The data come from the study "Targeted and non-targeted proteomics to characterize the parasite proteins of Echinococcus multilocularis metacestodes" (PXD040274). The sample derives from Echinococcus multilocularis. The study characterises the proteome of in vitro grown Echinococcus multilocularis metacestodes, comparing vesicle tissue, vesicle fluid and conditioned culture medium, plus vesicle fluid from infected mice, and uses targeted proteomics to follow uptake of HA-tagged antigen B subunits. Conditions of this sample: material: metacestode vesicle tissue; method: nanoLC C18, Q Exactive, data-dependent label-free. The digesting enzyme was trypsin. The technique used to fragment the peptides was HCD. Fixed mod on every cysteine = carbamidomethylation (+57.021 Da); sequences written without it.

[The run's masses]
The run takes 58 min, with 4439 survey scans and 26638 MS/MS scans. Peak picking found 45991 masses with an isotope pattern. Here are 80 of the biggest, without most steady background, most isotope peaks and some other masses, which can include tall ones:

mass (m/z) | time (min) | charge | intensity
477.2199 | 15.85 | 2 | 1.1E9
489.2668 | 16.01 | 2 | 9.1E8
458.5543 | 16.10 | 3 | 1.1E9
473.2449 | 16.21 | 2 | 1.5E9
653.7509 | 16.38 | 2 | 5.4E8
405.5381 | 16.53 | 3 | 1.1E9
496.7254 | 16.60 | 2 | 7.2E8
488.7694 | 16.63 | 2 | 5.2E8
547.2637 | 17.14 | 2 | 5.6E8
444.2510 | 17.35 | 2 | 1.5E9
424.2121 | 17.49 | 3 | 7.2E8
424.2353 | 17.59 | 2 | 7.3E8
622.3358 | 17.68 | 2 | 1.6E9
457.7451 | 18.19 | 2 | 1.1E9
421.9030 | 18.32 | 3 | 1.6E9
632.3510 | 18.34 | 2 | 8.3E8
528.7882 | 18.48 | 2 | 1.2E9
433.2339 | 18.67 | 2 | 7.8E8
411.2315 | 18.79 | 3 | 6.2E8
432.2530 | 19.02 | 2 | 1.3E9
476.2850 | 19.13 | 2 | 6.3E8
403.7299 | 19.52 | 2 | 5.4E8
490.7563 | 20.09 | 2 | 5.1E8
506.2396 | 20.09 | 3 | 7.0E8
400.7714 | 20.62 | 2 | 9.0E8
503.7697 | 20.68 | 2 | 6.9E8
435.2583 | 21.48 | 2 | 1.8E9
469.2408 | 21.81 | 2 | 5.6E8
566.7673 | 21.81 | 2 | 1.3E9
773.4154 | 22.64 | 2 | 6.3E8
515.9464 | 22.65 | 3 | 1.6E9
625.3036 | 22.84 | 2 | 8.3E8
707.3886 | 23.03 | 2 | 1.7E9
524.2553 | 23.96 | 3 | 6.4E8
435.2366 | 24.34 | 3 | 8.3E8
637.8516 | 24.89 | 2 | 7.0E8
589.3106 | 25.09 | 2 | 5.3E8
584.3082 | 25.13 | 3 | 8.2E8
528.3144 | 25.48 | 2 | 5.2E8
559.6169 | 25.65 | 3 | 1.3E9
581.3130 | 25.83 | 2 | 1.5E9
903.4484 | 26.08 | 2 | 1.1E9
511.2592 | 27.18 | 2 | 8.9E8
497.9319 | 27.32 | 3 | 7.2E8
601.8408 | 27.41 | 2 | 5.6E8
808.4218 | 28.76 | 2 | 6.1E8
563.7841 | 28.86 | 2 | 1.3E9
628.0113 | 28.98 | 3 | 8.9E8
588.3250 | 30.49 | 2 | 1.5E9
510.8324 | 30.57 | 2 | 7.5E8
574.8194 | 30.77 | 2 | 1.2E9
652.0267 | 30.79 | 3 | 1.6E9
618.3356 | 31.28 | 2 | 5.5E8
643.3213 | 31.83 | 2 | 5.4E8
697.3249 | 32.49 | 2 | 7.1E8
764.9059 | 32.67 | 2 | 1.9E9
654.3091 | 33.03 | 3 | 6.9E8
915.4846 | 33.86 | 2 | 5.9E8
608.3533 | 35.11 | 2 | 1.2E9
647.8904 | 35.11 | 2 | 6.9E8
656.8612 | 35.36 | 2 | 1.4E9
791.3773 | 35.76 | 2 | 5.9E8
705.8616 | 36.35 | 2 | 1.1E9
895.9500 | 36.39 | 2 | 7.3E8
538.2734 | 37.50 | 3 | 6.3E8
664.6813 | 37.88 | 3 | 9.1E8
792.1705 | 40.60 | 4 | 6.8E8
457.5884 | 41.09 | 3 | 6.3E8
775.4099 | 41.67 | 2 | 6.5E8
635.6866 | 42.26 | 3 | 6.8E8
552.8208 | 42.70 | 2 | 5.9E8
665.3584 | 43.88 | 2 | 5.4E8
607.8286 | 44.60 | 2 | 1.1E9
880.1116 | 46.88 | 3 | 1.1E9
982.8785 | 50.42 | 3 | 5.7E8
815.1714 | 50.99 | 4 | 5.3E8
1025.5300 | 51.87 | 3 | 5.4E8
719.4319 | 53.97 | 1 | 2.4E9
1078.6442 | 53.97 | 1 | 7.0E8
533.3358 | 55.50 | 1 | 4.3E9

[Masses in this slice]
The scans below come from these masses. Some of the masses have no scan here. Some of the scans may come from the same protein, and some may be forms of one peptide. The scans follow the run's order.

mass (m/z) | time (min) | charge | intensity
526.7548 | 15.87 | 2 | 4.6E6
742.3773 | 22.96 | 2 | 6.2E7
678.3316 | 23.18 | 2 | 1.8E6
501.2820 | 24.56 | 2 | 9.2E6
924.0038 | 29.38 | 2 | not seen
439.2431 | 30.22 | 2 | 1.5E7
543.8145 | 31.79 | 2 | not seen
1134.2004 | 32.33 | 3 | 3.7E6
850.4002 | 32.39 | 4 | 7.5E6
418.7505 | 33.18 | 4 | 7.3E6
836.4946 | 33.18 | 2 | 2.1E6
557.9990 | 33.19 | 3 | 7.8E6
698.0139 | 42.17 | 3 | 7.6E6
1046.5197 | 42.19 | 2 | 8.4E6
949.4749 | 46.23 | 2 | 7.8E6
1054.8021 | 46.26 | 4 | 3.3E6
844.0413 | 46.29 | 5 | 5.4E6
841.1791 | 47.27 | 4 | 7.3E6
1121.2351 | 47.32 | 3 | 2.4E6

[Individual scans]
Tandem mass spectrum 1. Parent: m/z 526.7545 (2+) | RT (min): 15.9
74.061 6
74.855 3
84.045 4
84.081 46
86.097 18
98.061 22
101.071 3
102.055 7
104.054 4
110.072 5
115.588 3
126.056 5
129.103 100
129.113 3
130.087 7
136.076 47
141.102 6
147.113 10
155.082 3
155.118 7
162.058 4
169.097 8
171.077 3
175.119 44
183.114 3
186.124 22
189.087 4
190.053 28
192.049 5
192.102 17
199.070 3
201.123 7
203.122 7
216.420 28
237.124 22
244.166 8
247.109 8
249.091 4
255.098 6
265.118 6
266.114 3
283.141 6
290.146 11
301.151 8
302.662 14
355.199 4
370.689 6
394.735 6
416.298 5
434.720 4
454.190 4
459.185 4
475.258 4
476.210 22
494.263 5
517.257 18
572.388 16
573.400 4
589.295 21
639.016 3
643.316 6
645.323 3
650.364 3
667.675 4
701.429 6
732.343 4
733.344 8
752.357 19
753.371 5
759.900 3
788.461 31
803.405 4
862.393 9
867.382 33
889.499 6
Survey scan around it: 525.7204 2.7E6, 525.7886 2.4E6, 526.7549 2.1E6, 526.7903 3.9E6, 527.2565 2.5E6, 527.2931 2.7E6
Interpretation: GKDYLGEDR
Estimated confidence: 0.99
Other contenders: none found
Fragment matches:
ion	m/z
imm E-H2O	84.045
imm K-NH3	84.081
imm L/I	86.097
imm E	102.055
imm R	129.113
imm Y	136.076
b2-NH3	169.097
y1	175.119
b2	186.124
b3-H2O	283.141
y2	290.146
b3	301.151
y4-NH3	459.185
y4	476.210
y5	589.295
y6	752.357
y7	867.382

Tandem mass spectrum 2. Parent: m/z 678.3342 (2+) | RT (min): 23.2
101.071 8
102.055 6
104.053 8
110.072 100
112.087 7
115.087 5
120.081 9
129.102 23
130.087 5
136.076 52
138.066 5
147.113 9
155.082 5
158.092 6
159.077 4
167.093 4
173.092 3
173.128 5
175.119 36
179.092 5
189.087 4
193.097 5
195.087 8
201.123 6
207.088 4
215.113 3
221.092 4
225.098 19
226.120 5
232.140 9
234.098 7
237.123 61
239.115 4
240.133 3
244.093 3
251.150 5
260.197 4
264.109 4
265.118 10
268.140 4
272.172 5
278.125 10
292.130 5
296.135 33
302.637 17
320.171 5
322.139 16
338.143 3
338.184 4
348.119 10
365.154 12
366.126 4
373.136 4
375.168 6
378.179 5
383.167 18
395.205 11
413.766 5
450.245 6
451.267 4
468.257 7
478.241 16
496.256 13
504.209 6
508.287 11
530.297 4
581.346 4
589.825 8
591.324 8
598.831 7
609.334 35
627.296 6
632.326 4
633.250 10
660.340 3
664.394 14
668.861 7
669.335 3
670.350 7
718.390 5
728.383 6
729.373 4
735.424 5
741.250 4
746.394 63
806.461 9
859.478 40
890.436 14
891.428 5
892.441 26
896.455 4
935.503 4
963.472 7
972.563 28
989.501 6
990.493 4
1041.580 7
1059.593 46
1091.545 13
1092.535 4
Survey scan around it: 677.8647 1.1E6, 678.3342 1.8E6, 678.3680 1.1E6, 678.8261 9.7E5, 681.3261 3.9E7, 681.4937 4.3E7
Interpretation: TYGAAPYNEEIK
Estimated confidence: 0.65
Other contenders: none found
Fragment matches:
ion	m/z
imm E	102.055
y1-H2O	129.102
y1-NH3	130.087
imm Y	136.076
y1	147.113
a2	237.123
y2	260.197
b2	265.118
b3	322.139
b4-H2O	375.168
y5	632.326
y7	892.441
y8	963.472
y10	1091.545

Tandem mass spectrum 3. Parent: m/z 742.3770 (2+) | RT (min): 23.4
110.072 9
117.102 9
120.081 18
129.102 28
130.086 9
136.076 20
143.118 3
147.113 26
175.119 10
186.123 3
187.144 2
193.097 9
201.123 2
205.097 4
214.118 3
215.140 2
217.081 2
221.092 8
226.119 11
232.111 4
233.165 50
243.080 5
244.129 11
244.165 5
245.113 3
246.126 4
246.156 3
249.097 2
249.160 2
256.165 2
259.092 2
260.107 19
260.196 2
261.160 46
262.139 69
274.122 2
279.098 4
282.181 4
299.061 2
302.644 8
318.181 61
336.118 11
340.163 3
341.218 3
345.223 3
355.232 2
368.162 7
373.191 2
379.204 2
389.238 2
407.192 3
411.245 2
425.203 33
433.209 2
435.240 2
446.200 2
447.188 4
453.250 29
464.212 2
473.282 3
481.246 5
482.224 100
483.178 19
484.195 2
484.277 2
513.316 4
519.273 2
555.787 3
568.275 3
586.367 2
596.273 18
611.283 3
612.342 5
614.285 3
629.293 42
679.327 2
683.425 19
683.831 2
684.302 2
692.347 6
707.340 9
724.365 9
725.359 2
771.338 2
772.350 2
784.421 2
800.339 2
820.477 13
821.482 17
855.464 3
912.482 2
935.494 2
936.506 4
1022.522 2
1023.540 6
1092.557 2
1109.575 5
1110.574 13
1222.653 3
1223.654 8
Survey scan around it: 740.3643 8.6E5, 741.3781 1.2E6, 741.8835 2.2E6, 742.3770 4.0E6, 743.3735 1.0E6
Interpretation: VCLSSDHPLQVAR with an M+2 precursor
Estimated confidence: 0.90
Other contenders: none found
Fragment matches:
ion	m/z
imm H	110.072
y1	175.119
a2	232.111
y2	246.156
b2	260.107
y3	345.223
b3	373.191
y4	473.282
y5	586.367
y6	683.425
y7	820.477
y7 isotope	821.482
y8	935.494
y10	1109.575
y10 isotope	1110.574
y11	1222.653
y11 isotope	1223.654

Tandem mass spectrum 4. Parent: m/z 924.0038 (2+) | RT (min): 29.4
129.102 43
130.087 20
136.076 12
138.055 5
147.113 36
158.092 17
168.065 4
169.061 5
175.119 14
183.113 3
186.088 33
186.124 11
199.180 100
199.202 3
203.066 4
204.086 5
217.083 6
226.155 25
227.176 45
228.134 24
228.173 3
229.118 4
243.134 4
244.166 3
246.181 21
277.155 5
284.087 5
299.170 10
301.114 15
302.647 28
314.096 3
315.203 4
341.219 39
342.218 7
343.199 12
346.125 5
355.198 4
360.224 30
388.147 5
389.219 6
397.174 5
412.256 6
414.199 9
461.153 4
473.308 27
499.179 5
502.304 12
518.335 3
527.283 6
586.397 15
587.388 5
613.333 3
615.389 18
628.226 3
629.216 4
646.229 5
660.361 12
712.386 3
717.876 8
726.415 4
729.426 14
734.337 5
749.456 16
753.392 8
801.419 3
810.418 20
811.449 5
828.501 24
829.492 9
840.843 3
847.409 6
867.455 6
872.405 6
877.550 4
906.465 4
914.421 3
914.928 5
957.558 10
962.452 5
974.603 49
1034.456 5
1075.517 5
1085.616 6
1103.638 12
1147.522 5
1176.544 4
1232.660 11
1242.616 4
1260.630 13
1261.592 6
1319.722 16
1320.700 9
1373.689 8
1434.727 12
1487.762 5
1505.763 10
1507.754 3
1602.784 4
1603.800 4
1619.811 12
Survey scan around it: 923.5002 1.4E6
Interpretation: IINADSEEPKYIINVK with an M+1 precursor
Estimated confidence: 0.99
Other contenders: none found
Fragment matches:
ion	m/z
y1-H2O	129.102
y1-NH3	130.087
imm Y	136.076
y1	147.113
internal NA-CO	158.092
internal NA	186.088
a2	199.180
internal DS	203.066
internal SE	217.083
internal PK	226.155
b2	227.176
internal IN	228.134
y2-H2O	228.173
y2	246.181
internal YI	277.155
internal INA	299.170
internal NAD	301.114
b3	341.219
y3-NH3	343.199
internal SEE	346.125
internal EPK	355.198
y3	360.224
internal NADS	388.147
internal PKY	389.219
b4	412.256
internal INAD	414.199
internal DSEE	461.153
y4	473.308
internal PKYI	502.304
internal KYII	518.335
b5	527.283
y5	586.397
internal PKYII	615.389
y11^2+	660.361
y12^2+	717.876
internal PKYIIN	729.426
y6	749.456
y13^2+	753.392
y14-H2O^2+	801.419
y14^2+	810.418
b8	872.405
y7	877.550
y8	974.603
y9	1103.638
y11	1319.722
b12	1373.689
y13-H2O	1487.762
y14-NH3	1602.784
y14-NH3 isotope	1603.800
y14	1619.811

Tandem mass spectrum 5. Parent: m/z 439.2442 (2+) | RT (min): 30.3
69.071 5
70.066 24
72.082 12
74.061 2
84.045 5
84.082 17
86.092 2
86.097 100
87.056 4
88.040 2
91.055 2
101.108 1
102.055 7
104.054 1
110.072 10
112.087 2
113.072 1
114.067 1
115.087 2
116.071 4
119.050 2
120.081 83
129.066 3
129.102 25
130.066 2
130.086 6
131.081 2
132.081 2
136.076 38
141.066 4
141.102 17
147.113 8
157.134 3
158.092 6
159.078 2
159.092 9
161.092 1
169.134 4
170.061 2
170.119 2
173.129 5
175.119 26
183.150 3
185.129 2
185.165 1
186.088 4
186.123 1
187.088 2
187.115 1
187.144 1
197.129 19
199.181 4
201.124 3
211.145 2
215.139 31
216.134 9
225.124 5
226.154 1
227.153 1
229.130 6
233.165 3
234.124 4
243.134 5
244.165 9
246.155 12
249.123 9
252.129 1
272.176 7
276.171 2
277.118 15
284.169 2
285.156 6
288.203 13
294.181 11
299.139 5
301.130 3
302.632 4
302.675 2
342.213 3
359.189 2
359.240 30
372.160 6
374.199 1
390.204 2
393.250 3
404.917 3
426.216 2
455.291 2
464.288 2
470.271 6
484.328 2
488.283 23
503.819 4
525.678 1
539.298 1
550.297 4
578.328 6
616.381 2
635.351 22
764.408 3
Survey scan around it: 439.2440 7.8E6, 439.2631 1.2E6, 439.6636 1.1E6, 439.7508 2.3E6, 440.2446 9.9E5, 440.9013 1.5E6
Interpretation: ELFELAR
Estimated confidence: 0.99
Other contenders: none found
Fragment matches:
ion	m/z
imm E-H2O	84.045
imm L/I	86.097
a1	102.055
imm R-NH3	112.087
imm F	120.081
internal LA-CO	157.134
y1-NH3	158.092
y1	175.119
internal LA	185.129
a2	215.139
b2-H2O	225.124
y2-NH3	229.130
b2	243.134
y2	246.155
internal FE-CO	249.123
internal FE	277.118
y3-NH3	342.213
y3	359.240
b3	390.204
y4-H2O	470.271
y4	488.283
y5	635.351

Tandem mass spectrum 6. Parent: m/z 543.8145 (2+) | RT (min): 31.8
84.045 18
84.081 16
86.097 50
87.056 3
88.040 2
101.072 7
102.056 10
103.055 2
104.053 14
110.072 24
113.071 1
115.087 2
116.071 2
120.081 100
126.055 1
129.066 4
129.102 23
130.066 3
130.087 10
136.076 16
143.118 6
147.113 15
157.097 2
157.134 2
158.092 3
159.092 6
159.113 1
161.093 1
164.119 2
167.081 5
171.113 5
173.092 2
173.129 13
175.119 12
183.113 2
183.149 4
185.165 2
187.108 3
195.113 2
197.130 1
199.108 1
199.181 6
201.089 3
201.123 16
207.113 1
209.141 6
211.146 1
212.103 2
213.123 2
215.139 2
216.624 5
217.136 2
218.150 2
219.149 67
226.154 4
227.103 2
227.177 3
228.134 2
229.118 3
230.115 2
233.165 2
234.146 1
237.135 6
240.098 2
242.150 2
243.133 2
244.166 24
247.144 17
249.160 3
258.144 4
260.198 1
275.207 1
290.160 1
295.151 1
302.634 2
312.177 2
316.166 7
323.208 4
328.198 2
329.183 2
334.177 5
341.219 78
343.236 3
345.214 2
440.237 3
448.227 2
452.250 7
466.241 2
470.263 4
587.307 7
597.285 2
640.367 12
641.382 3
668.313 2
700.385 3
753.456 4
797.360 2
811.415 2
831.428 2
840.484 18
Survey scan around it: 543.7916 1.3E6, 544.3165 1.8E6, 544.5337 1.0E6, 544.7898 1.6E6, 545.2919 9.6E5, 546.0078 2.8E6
Interpretation: FVSLGIEPPK
Estimated confidence: 0.99
Other contenders: none found
Fragment matches:
ion	m/z
imm E-H2O	84.045
imm K-NH3	84.081
imm L/I	86.097
imm E	102.056
imm F	120.081
y1-H2O	129.102
y1-NH3	130.087
internal LG-CO	143.118
y1	147.113
internal VS-CO	159.113
internal LG	171.113
internal SL-CO	173.129
internal SL-H2O	183.113
internal VS	187.108
internal PP	195.113
internal EP-CO	199.108
internal SL	201.123
internal IE-CO	215.139
a2	219.149
y2-H2O	226.154
internal EP	227.103
internal IE	243.133
y2	244.166
b2	247.144
internal SLG	258.144
y6-NH3^2+	312.177
b3-H2O	316.166
y3-H2O	323.208
b3	334.177
y3	341.219
y4-H2O	452.250
y4	470.263
y6	640.367
y7	753.456
y8	840.484

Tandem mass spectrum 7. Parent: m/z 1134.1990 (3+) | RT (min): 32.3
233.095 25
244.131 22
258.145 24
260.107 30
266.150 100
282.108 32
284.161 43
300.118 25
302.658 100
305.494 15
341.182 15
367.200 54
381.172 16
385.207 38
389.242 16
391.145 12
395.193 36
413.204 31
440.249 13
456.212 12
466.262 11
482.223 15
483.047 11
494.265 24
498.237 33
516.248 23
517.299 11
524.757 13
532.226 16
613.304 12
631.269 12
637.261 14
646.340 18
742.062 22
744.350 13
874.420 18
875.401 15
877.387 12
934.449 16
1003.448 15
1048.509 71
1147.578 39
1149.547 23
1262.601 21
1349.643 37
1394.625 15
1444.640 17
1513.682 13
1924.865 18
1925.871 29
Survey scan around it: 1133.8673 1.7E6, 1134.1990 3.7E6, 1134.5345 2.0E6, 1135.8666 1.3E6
Interpretation: IDPSVTMMQVEDKPDVTYSDVGGCKEQIEK with an M+2 precursor
Estimated confidence: 0.90
Other contenders: none found
Fragment matches:
ion	m/z
y2-H2O	258.145
internal PSV-H2O	266.150
internal DPS-H2O	282.108
internal PSV	284.161
internal DPS	300.118
internal DKP	341.182
a4	385.207
y3	389.242
internal MMQ	391.145
b4-H2O	395.193
b4	413.204
internal KPDV	440.249
internal DKPD	456.212
b5-H2O	494.265
y9-NH3^2+	516.248
y4	517.299
y9^2+	524.757
y5	646.340
b7	744.350
b8	875.401
b9	1003.448
y9	1048.509
y10	1147.578
y11	1262.601
y12	1349.643
y17	1924.865
y17 isotope	1925.871

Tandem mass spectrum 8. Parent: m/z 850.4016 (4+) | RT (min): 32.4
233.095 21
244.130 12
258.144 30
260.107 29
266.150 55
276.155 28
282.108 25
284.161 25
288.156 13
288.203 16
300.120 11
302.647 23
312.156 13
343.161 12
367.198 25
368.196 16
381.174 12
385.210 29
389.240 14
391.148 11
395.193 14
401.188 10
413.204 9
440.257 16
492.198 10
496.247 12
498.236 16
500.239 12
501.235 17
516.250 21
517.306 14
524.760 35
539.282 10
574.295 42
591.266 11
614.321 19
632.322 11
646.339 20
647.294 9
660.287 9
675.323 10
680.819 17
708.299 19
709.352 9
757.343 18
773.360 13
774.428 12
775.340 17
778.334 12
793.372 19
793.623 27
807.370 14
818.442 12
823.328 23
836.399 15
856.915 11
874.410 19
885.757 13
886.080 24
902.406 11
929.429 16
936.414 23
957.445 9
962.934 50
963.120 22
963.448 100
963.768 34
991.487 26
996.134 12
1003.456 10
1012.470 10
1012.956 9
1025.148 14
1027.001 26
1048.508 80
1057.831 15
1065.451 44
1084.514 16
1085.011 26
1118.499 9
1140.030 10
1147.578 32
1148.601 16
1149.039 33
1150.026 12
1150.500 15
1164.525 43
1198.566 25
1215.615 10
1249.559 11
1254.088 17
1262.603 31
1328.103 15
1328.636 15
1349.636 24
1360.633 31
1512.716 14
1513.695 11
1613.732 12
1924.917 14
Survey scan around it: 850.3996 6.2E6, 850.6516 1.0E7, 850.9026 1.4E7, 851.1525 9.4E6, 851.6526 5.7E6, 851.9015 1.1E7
Interpretation: IDPSVTMMQVEDKPDVTYSDVGGCKEQIEK
Estimated confidence: 0.99
Other contenders: none found
Fragment matches:
ion	m/z
internal TM	233.095
internal DK	244.130
y2-H2O	258.144
internal MQ	260.107
internal PSV-H2O	266.150
y2	276.155
internal DPS-H2O	282.108
internal PSV	284.161
internal SVT	288.156
internal DPS	300.120
y7^3+	312.156
a4	385.210
y3	389.240
internal MMQ	391.148
b4-H2O	395.193
b4	413.204
internal TMMQ	492.198
y8^2+	496.247
internal EQIE	500.239
y9-NH3^2+	516.250
y4	517.306
y9^2+	524.760
y10^2+	574.295
y5	646.339
internal PSVTMM	647.294
y12^2+	675.323
y6	774.428
y28^4+	793.372
y28^4+ isotope	793.623
y14^2+	807.370
y15^2+	856.915
y23^3+	885.757
y24^3+	929.429
y17^2+	962.934
y25^3+	963.120
y8	991.487
y26^3+	996.134
b9	1003.456
y27^3+	1025.148
y18^2+	1027.001
y9	1048.508
y19^2+	1084.514
y19^2+ isotope	1085.011
y20-H2O^2+	1140.030
y10	1147.578
y20^2+	1149.039
y21^2+	1198.566
y22-NH3^2+	1254.088
y11	1262.603
y23^2+	1328.103
y12	1349.636
y13	1512.716
y14	1613.732
y17	1924.917

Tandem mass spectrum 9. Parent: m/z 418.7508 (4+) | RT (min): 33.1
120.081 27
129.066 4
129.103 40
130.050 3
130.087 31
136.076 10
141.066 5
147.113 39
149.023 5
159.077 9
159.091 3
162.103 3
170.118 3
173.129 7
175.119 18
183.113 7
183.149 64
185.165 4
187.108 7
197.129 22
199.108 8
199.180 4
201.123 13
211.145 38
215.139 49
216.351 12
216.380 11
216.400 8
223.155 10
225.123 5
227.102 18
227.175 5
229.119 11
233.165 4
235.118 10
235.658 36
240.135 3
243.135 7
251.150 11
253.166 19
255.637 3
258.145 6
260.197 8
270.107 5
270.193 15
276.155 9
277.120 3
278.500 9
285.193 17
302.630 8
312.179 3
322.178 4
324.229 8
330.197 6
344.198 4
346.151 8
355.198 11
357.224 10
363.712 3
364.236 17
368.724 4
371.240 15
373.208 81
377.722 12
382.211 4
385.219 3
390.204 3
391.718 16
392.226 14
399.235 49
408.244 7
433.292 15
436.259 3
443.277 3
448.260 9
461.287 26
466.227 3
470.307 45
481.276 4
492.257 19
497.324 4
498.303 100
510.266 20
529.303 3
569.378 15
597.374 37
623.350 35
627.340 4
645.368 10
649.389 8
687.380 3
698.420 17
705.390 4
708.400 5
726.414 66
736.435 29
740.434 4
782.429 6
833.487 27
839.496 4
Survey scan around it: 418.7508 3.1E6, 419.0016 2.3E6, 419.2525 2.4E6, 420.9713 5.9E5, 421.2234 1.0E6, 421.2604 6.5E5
Interpretation: LREVVELPLLHPEK
Estimated confidence: 0.99
Other contenders: none found
Fragment matches:
ion	m/z
y1-H2O	129.103
y1-NH3	130.087
y1	147.113
internal LP-CO	183.149
y3^2+	187.108
internal PE-CO	199.108
internal LL-CO	199.180
internal EV-CO	201.123
internal LP	211.145
internal EL-CO	215.139
internal LH-CO	223.155
internal EL-H2O	225.123
internal PE	227.102
internal LL	227.175
internal EV	229.119
internal HP	235.118
internal EL	243.135
internal LH	251.150
b2-NH3	253.166
y4^2+	255.637
y2-H2O	258.145
b2	270.193
y2	276.155
y7^3+	278.500
y5^2+	312.179
internal LPL	324.229
y3-H2O	355.198
b6^2+	363.712
internal LLH	364.236
y6^2+	368.724
a3	371.240
y3	373.208
b3-NH3	382.211
internal REV	385.219
b3	399.235
y7-H2O^2+	408.244
internal PLLH	461.287
a4	470.307
b4-NH3	481.276
y4-H2O	492.257
b4	498.303
y4	510.266
y9-H2O^2+	529.303
a5	569.378
b5	597.374
y5	623.350
internal PLLHPE	687.380
a6	698.420
b6-H2O	708.400
b6	726.414
y6	736.435
y7	833.487
b7	839.496

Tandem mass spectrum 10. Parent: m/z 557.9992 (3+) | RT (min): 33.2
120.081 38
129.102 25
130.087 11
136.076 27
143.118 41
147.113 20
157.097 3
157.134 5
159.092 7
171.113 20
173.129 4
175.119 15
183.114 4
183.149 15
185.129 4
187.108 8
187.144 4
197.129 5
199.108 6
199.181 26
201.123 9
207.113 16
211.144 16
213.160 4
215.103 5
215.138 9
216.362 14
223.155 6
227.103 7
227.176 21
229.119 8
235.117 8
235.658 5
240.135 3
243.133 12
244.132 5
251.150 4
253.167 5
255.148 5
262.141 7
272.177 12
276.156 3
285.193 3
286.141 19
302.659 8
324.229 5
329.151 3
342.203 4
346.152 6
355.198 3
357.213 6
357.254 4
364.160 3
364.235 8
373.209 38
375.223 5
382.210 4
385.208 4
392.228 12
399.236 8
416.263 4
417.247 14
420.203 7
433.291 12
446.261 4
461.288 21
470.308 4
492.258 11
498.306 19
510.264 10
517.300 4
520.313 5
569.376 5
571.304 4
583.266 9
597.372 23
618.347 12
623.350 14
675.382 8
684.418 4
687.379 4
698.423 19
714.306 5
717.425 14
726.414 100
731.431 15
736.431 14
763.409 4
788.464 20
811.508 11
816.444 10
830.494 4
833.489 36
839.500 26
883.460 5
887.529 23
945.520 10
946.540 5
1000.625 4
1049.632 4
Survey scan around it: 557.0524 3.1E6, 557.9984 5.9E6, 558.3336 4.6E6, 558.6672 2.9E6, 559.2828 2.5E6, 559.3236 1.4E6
Same neutral mass as scan 9, in a different charge state and at about the same time. The peaks in common include that scan's y1, y2, y3, y3^2+, y4, y5, y6 and y7.
Interpretation: LREVVELPLLHPEK
Estimated confidence: 0.99
Other contenders: none found
Fragment matches:
ion	m/z
y1-H2O	129.102
y1-NH3	130.087
y1	147.113
y3^2+	187.108
b2-NH3	253.167
y2	276.156
internal LPL	324.229
internal VEL	342.203
internal HPE-H2O	346.152
y3-H2O	355.198
internal HPE	364.160
internal LLH	364.235
y3	373.209
b3-NH3	382.210
b3	399.236
y7^2+	417.247
internal PLLH	461.288
a4	470.308
y4-H2O	492.258
b4	498.306
y4	510.264
a5	569.376
b5	597.372
y5	623.350
internal PLLHPE	687.379
a6	698.423
b6	726.414
y6	736.431
a7	811.508
y7	833.489
b7	839.500
b9	1049.632
Likely interfering peptide: GIDVITAAIDK/2 at m/z 558.32, with b2 171.113, y2 262.141, b3 286.141, y3 375.223, b4 385.208, y4 446.261, y5 517.300, y6 618.347, y7 731.431, y8 830.494, y9 945.520

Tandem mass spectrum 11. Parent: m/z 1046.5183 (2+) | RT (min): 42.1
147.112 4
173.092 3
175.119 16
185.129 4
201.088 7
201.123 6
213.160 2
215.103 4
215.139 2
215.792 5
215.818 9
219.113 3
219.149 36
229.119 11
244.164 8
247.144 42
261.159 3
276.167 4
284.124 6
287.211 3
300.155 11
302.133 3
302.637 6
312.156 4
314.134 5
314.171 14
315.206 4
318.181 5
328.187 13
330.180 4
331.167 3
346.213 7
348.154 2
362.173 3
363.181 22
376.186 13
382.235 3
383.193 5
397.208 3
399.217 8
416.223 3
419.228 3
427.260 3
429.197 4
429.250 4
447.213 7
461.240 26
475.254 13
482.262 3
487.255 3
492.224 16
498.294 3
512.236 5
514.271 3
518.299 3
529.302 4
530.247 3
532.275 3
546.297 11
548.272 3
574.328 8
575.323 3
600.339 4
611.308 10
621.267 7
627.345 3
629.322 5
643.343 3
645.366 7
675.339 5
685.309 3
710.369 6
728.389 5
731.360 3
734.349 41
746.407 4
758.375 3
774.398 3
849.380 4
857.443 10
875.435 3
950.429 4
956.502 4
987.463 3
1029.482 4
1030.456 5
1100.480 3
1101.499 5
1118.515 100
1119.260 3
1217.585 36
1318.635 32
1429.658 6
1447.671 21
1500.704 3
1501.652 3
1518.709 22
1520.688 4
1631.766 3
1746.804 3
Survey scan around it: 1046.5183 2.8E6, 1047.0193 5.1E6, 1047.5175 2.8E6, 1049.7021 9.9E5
Interpretation: FVVDLAETVAPTDIEEGMR
Estimated confidence: 0.99
Other contenders: none found
Fragment matches:
ion	m/z
internal AE-CO	173.092
y1	175.119
internal LA	185.129
internal AE	201.088
internal TV	201.123
internal VD	215.103
a2	219.149
internal DL	229.119
b2	247.144
internal AET-H2O	284.124
internal DLA	300.155
internal AET	302.133
internal PTD	314.134
internal VVD	314.171
internal VDL	328.187
b3	346.213
y3	363.181
internal DLAE	429.197
b4	461.240
y4	492.224
b5	574.328
y5	621.267
b6-H2O	627.345
b6	645.366
internal PTDIEE	685.309
y6	734.349
a7	746.407
b7	774.398
y7	849.380
b8-H2O	857.443
y8	950.429
b9-H2O	956.502
y9-NH3	1030.456
y10-NH3	1101.499
y10	1118.515
y11	1217.585
y12	1318.635
y13-H2O	1429.658
y13	1447.671
y14-H2O	1500.704
y14	1518.709

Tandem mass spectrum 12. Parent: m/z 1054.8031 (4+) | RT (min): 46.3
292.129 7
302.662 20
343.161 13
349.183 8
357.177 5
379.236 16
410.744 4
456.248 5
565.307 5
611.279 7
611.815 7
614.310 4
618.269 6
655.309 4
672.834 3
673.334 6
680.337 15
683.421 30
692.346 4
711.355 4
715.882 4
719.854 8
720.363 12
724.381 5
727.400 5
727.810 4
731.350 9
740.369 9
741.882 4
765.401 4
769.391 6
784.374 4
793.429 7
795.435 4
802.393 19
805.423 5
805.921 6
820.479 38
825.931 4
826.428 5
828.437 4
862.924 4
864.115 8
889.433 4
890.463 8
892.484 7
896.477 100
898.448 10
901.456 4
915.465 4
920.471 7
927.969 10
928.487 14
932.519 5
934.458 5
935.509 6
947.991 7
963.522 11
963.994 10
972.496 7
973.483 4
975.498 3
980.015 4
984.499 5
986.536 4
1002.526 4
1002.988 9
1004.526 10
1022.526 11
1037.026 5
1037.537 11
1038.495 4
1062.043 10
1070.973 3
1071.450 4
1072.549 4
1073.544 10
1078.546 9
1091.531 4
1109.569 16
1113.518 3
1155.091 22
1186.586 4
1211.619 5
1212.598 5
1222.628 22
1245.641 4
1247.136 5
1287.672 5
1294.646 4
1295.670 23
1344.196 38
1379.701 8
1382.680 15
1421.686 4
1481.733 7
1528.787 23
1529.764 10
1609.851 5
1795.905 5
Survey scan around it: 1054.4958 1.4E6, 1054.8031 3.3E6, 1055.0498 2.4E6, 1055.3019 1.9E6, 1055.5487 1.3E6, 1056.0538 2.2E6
Interpretation: VNELTGIKESDTGLAPPALWDLVADKVCLSSDHPLQVAR with an M+1 precursor
Estimated confidence: 0.99
Other contenders: none found
Fragment matches:
ion	m/z
b3	343.161
internal NEL	357.177
y7^2+	410.744
b4	456.248
internal PPALW	565.307
b6	614.310
b13^2+	672.834
b13^2+ isotope	673.334
internal PPALWD	680.337
y6	683.421
b14-H2O^2+	720.363
b7	727.400
y14^2+	805.423
y14^2+ isotope	805.921
y7	820.479
y15^2+	862.924
y23^3+	864.115
y24^3+	896.477
y16^2+	898.448
y8	935.509
y17^2+	947.991
y18^2+	1004.526
y9	1022.526
y19^2+	1062.043
y10	1109.569
y20^2+	1155.091
b11	1186.586
y21^2+	1211.619
y22^2+	1247.136
b25-H2O^2+	1294.646
y23^2+	1295.670
y24^2+	1344.196
y25^2+	1379.701
y12	1382.680
y13	1481.733
b15	1528.787
y14	1609.851
y16	1795.905

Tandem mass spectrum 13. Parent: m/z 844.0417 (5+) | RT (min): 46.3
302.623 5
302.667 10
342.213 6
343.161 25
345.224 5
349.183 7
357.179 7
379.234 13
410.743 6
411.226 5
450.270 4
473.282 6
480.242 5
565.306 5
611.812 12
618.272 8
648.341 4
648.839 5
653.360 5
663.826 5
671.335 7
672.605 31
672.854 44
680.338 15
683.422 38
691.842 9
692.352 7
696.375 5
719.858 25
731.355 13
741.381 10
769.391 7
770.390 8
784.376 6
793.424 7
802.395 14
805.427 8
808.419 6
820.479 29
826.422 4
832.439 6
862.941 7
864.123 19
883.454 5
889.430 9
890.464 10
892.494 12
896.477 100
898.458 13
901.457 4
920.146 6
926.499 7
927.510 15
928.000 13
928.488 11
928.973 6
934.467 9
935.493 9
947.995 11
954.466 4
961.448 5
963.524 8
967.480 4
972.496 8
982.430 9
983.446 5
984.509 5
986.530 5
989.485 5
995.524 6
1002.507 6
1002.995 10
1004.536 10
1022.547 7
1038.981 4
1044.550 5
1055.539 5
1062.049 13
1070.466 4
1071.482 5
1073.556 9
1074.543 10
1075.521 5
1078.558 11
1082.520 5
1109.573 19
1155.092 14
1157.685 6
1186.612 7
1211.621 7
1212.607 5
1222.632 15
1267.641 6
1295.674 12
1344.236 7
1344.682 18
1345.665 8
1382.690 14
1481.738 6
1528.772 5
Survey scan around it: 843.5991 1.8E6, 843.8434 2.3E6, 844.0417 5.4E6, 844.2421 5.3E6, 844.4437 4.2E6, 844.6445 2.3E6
Interpretation: VNELTGIKESDTGLAPPALWDLVADKVCLSSDHPLQVAR with an M+1 precursor
Estimated confidence: 0.99
Other contenders: none found
Fragment matches:
ion	m/z
y6^2+	342.213
b3	343.161
y3	345.224
internal NEL	357.179
internal LAPP	379.234
y7^2+	410.743
y4	473.282
b13-H2O^2+	663.826
internal PPALWD	680.338
y6	683.422
y12^2+	691.842
internal PALWDL	696.375
y13^2+	741.381
y20^3+	770.390
y14^2+	805.427
y7	820.479
y15^2+	862.941
y23^3+	864.123
y24^3+	896.477
y16^2+	898.458
y25^3+	920.146
y8	935.493
y17^2+	947.995
y18-H2O^2+	995.524
y18^2+	1004.536
y9	1022.547
y19^2+	1062.049
y10	1109.573
y20^2+	1155.092
b11	1186.612
y21^2+	1211.621
y11	1222.632
y23^2+	1295.674
b13	1344.682
y12	1382.690
y13	1481.738
b15	1528.772

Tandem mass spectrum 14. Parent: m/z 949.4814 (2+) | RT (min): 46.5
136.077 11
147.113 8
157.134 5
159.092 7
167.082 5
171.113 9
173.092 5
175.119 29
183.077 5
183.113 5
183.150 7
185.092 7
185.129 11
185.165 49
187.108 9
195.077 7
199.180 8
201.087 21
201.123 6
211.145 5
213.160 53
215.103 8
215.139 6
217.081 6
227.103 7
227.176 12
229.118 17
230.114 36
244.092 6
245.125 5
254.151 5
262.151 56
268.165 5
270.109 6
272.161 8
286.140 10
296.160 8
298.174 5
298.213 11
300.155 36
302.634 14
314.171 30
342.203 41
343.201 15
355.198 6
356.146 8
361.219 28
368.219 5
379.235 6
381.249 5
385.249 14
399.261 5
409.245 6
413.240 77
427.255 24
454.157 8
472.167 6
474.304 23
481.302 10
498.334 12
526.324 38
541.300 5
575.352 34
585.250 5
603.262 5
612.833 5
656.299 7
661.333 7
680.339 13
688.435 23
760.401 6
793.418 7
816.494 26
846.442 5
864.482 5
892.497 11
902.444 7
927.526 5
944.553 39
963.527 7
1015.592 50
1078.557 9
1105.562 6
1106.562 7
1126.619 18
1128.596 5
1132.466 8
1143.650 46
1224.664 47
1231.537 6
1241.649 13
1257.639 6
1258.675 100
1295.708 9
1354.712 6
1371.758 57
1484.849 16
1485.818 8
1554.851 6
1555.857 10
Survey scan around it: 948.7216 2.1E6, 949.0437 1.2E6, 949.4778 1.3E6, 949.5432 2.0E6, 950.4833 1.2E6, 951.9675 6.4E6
Interpretation: ESDTGLAPPALWDLVADK
Estimated confidence: 0.90
Other contenders: none found
Fragment matches:
ion	m/z
y1	147.113
imm W	159.092
b2	217.081
b5-H2O	472.167
b6-H2O	585.250
b6	603.262
y11^2+	612.833
b7-H2O	656.299
y7	846.442
y11	1224.664
y12	1295.708
Likely interfering peptide: IVEALIDQAQQLTLVSR/2 at m/z 949.04, with y1 175.119, b2 213.160, y2 262.151, b3 342.203, y3 361.219, b4 413.240, y4 474.304, b5 526.324, y5 575.352, y6 688.435, y7 816.494, y8 944.553, y9 1015.592, y10 1143.650, y11 1258.675, y12 1371.758, y13 1484.849

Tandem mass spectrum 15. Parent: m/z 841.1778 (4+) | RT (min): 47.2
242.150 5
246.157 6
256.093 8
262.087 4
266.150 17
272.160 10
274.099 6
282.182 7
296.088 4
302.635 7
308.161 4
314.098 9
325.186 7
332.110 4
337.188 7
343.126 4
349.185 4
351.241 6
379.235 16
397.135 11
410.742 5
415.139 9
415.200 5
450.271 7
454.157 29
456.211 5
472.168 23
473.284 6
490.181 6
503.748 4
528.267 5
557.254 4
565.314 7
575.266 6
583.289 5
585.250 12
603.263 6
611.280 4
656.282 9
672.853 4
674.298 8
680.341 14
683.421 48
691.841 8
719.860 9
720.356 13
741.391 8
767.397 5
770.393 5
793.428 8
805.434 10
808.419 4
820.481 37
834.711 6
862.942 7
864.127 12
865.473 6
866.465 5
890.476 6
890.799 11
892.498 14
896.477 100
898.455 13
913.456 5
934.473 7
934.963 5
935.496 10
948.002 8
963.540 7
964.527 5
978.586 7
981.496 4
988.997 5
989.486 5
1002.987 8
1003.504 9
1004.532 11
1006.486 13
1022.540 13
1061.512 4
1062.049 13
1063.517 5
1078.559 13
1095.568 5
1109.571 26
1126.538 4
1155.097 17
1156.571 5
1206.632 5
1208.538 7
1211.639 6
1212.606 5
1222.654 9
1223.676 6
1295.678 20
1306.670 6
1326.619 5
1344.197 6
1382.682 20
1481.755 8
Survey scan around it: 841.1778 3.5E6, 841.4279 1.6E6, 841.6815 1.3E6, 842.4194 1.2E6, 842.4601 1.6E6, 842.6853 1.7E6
Interpretation: ESDTGLAPPALWDLVADKVCLSSDHPLQVAR with an M+1 precursor
Estimated confidence: 0.99
Other contenders: none found
Fragment matches:
ion	m/z
internal LQ	242.150
y2	246.157
internal APP	266.150
internal TGL	272.160
internal LAP	282.182
b3-H2O	314.098
b3	332.110
internal APPA	337.188
internal LAPP	379.235
y7^2+	410.742
b4-H2O	415.139
internal LWD	415.200
b5-H2O	472.168
y4	473.284
b5	490.181
internal PPALW	565.314
a6	575.266
internal PALWD	583.289
b6-H2O	585.250
b6	603.263
b7-H2O	656.282
b7	674.298
internal PPALWD	680.341
y6	683.421
y12^2+	691.841
y13^2+	741.391
y20^3+	770.393
y14^2+	805.434
y7	820.481
y15^2+	862.942
y23^3+	864.127
y24^3+	896.477
y16^2+	898.455
y8	935.496
y17^2+	948.002
b19-NH3^2+	981.496
y18^2+	1004.532
y9	1022.540
b20-NH3^2+	1061.512
y19^2+	1062.049
y10	1109.571
y20^2+	1155.097
y21^2+	1211.639
y11	1222.654
y23^2+	1295.678
y24^2+	1344.197
y12	1382.682
y13	1481.755

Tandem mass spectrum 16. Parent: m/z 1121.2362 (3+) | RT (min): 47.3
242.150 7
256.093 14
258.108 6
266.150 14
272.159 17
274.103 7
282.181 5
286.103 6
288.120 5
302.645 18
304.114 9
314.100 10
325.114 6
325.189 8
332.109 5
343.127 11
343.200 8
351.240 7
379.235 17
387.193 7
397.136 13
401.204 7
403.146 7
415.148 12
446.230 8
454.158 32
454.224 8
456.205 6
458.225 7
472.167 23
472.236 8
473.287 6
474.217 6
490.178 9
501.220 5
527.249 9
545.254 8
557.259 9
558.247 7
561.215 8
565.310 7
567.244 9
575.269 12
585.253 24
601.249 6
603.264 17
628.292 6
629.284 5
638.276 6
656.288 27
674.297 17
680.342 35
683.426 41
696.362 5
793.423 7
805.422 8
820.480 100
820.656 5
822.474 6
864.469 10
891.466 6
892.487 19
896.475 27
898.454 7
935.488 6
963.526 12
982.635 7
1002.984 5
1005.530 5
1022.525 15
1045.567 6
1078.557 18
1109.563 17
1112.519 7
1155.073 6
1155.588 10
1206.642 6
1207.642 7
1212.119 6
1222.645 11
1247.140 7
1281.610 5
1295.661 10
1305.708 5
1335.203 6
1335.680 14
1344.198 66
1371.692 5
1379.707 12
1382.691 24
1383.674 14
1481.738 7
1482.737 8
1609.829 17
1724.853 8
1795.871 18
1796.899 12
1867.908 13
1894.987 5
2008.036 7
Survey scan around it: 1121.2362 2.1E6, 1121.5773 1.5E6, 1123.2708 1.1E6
Interpretation: ESDTGLAPPALWDLVADKVCLSSDHPLQVAR with an M+1 precursor
Estimated confidence: 0.99
Other contenders: none found
Fragment matches:
ion	m/z
internal LQ	242.150
internal DTG-H2O	256.093
internal APP	266.150
internal TGL	272.159
internal DTG	274.103
internal LAP	282.181
a3	304.114
b3-H2O	314.100
b3	332.109
b4-H2O	415.148
b5-H2O	472.167
y4	473.287
b5	490.178
internal PPALW	565.310
b6-H2O	585.253
b6	603.264
b7-H2O	656.288
b7	674.297
y6	683.426
internal PALWDL	696.362
y14^2+	805.422
y7	820.480
y16^2+	898.454
y8	935.488
y9-NH3	1005.530
y9	1022.525
y10	1109.563
y20^2+	1155.073
y11	1222.645
y22^2+	1247.140
y23^2+	1295.661
y24-H2O^2+	1335.203
y24-NH3^2+	1335.680
y24^2+	1344.198
y25^2+	1379.707
y12	1382.691
y13	1481.738
y13 isotope	1482.737
y14	1609.829
y15	1724.853
y16	1795.871
y17	1894.987
y18	2008.036

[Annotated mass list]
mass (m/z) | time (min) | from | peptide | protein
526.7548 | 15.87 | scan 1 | GKDYLGEDR | 26S proteasome regulatory subunit 7 (A0A087VYW8)
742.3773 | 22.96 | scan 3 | VCLSSDHPLQVAR with an M+2 precursor | 26S proteasome regulatory subunit 7 (A0A087VYW8)
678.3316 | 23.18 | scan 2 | TYGAAPYNEEIK (uncertain) | 26S proteasome regulatory subunit 7 (A0A087VYW8), if the peptide is right
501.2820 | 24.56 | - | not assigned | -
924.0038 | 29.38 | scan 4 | IINADSEEPKYIINVK with an M+1 precursor | 26S proteasome regulatory subunit 7 (A0A087VYW8)
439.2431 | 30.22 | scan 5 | ELFELAR | 26S proteasome regulatory subunit 7 (A0A087VYW8)
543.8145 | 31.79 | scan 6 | FVSLGIEPPK | 26S proteasome regulatory subunit 7 (A0A087VYW8)
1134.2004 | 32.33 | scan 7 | IDPSVTMMQVEDKPDVTYSDVGGCKEQIEK with an M+2 precursor | 26S proteasome regulatory subunit 7 (A0A087VYW8)
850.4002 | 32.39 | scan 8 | IDPSVTMMQVEDKPDVTYSDVGGCKEQIEK | 26S proteasome regulatory subunit 7 (A0A087VYW8)
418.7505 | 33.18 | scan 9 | LREVVELPLLHPEK | 26S proteasome regulatory subunit 7 (A0A087VYW8)
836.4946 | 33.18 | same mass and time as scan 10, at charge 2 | LREVVELPLLHPEK | 26S proteasome regulatory subunit 7 (A0A087VYW8)
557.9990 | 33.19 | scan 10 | LREVVELPLLHPEK | 26S proteasome regulatory subunit 7 (A0A087VYW8)
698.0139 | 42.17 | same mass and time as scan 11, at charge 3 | FVVDLAETVAPTDIEEGMR | 26S proteasome regulatory subunit 7 (A0A087VYW8)
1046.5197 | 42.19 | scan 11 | FVVDLAETVAPTDIEEGMR | 26S proteasome regulatory subunit 7 (A0A087VYW8)
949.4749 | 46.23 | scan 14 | ESDTGLAPPALWDLVADK | 26S proteasome regulatory subunit 7 (A0A087VYW8)
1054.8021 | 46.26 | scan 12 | VNELTGIKESDTGLAPPALWDLVADKVCLSSDHPLQVAR with an M+1 precursor | 26S proteasome regulatory subunit 7 (A0A087VYW8)
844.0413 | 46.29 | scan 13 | VNELTGIKESDTGLAPPALWDLVADKVCLSSDHPLQVAR with an M+1 precursor | 26S proteasome regulatory subunit 7 (A0A087VYW8)
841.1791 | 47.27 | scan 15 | ESDTGLAPPALWDLVADKVCLSSDHPLQVAR with an M+1 precursor | 26S proteasome regulatory subunit 7 (A0A087VYW8)
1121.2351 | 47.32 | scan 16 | ESDTGLAPPALWDLVADKVCLSSDHPLQVAR with an M+1 precursor | 26S proteasome regulatory subunit 7 (A0A087VYW8)

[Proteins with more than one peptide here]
- Scans 1, 3, 4, 5, 6, 7, 8, 9, 10, 11, 12, 13, 14, 15 and 16: 11 peptides of 26S proteasome regulatory subunit 7 (EmuJ_000119000, A0A087VYW8). These scans cover residues 2-10, 58-96, 100-115, 120-138, 156-209 and 258-264 of its 432 residues. Scan 2 may belong here too.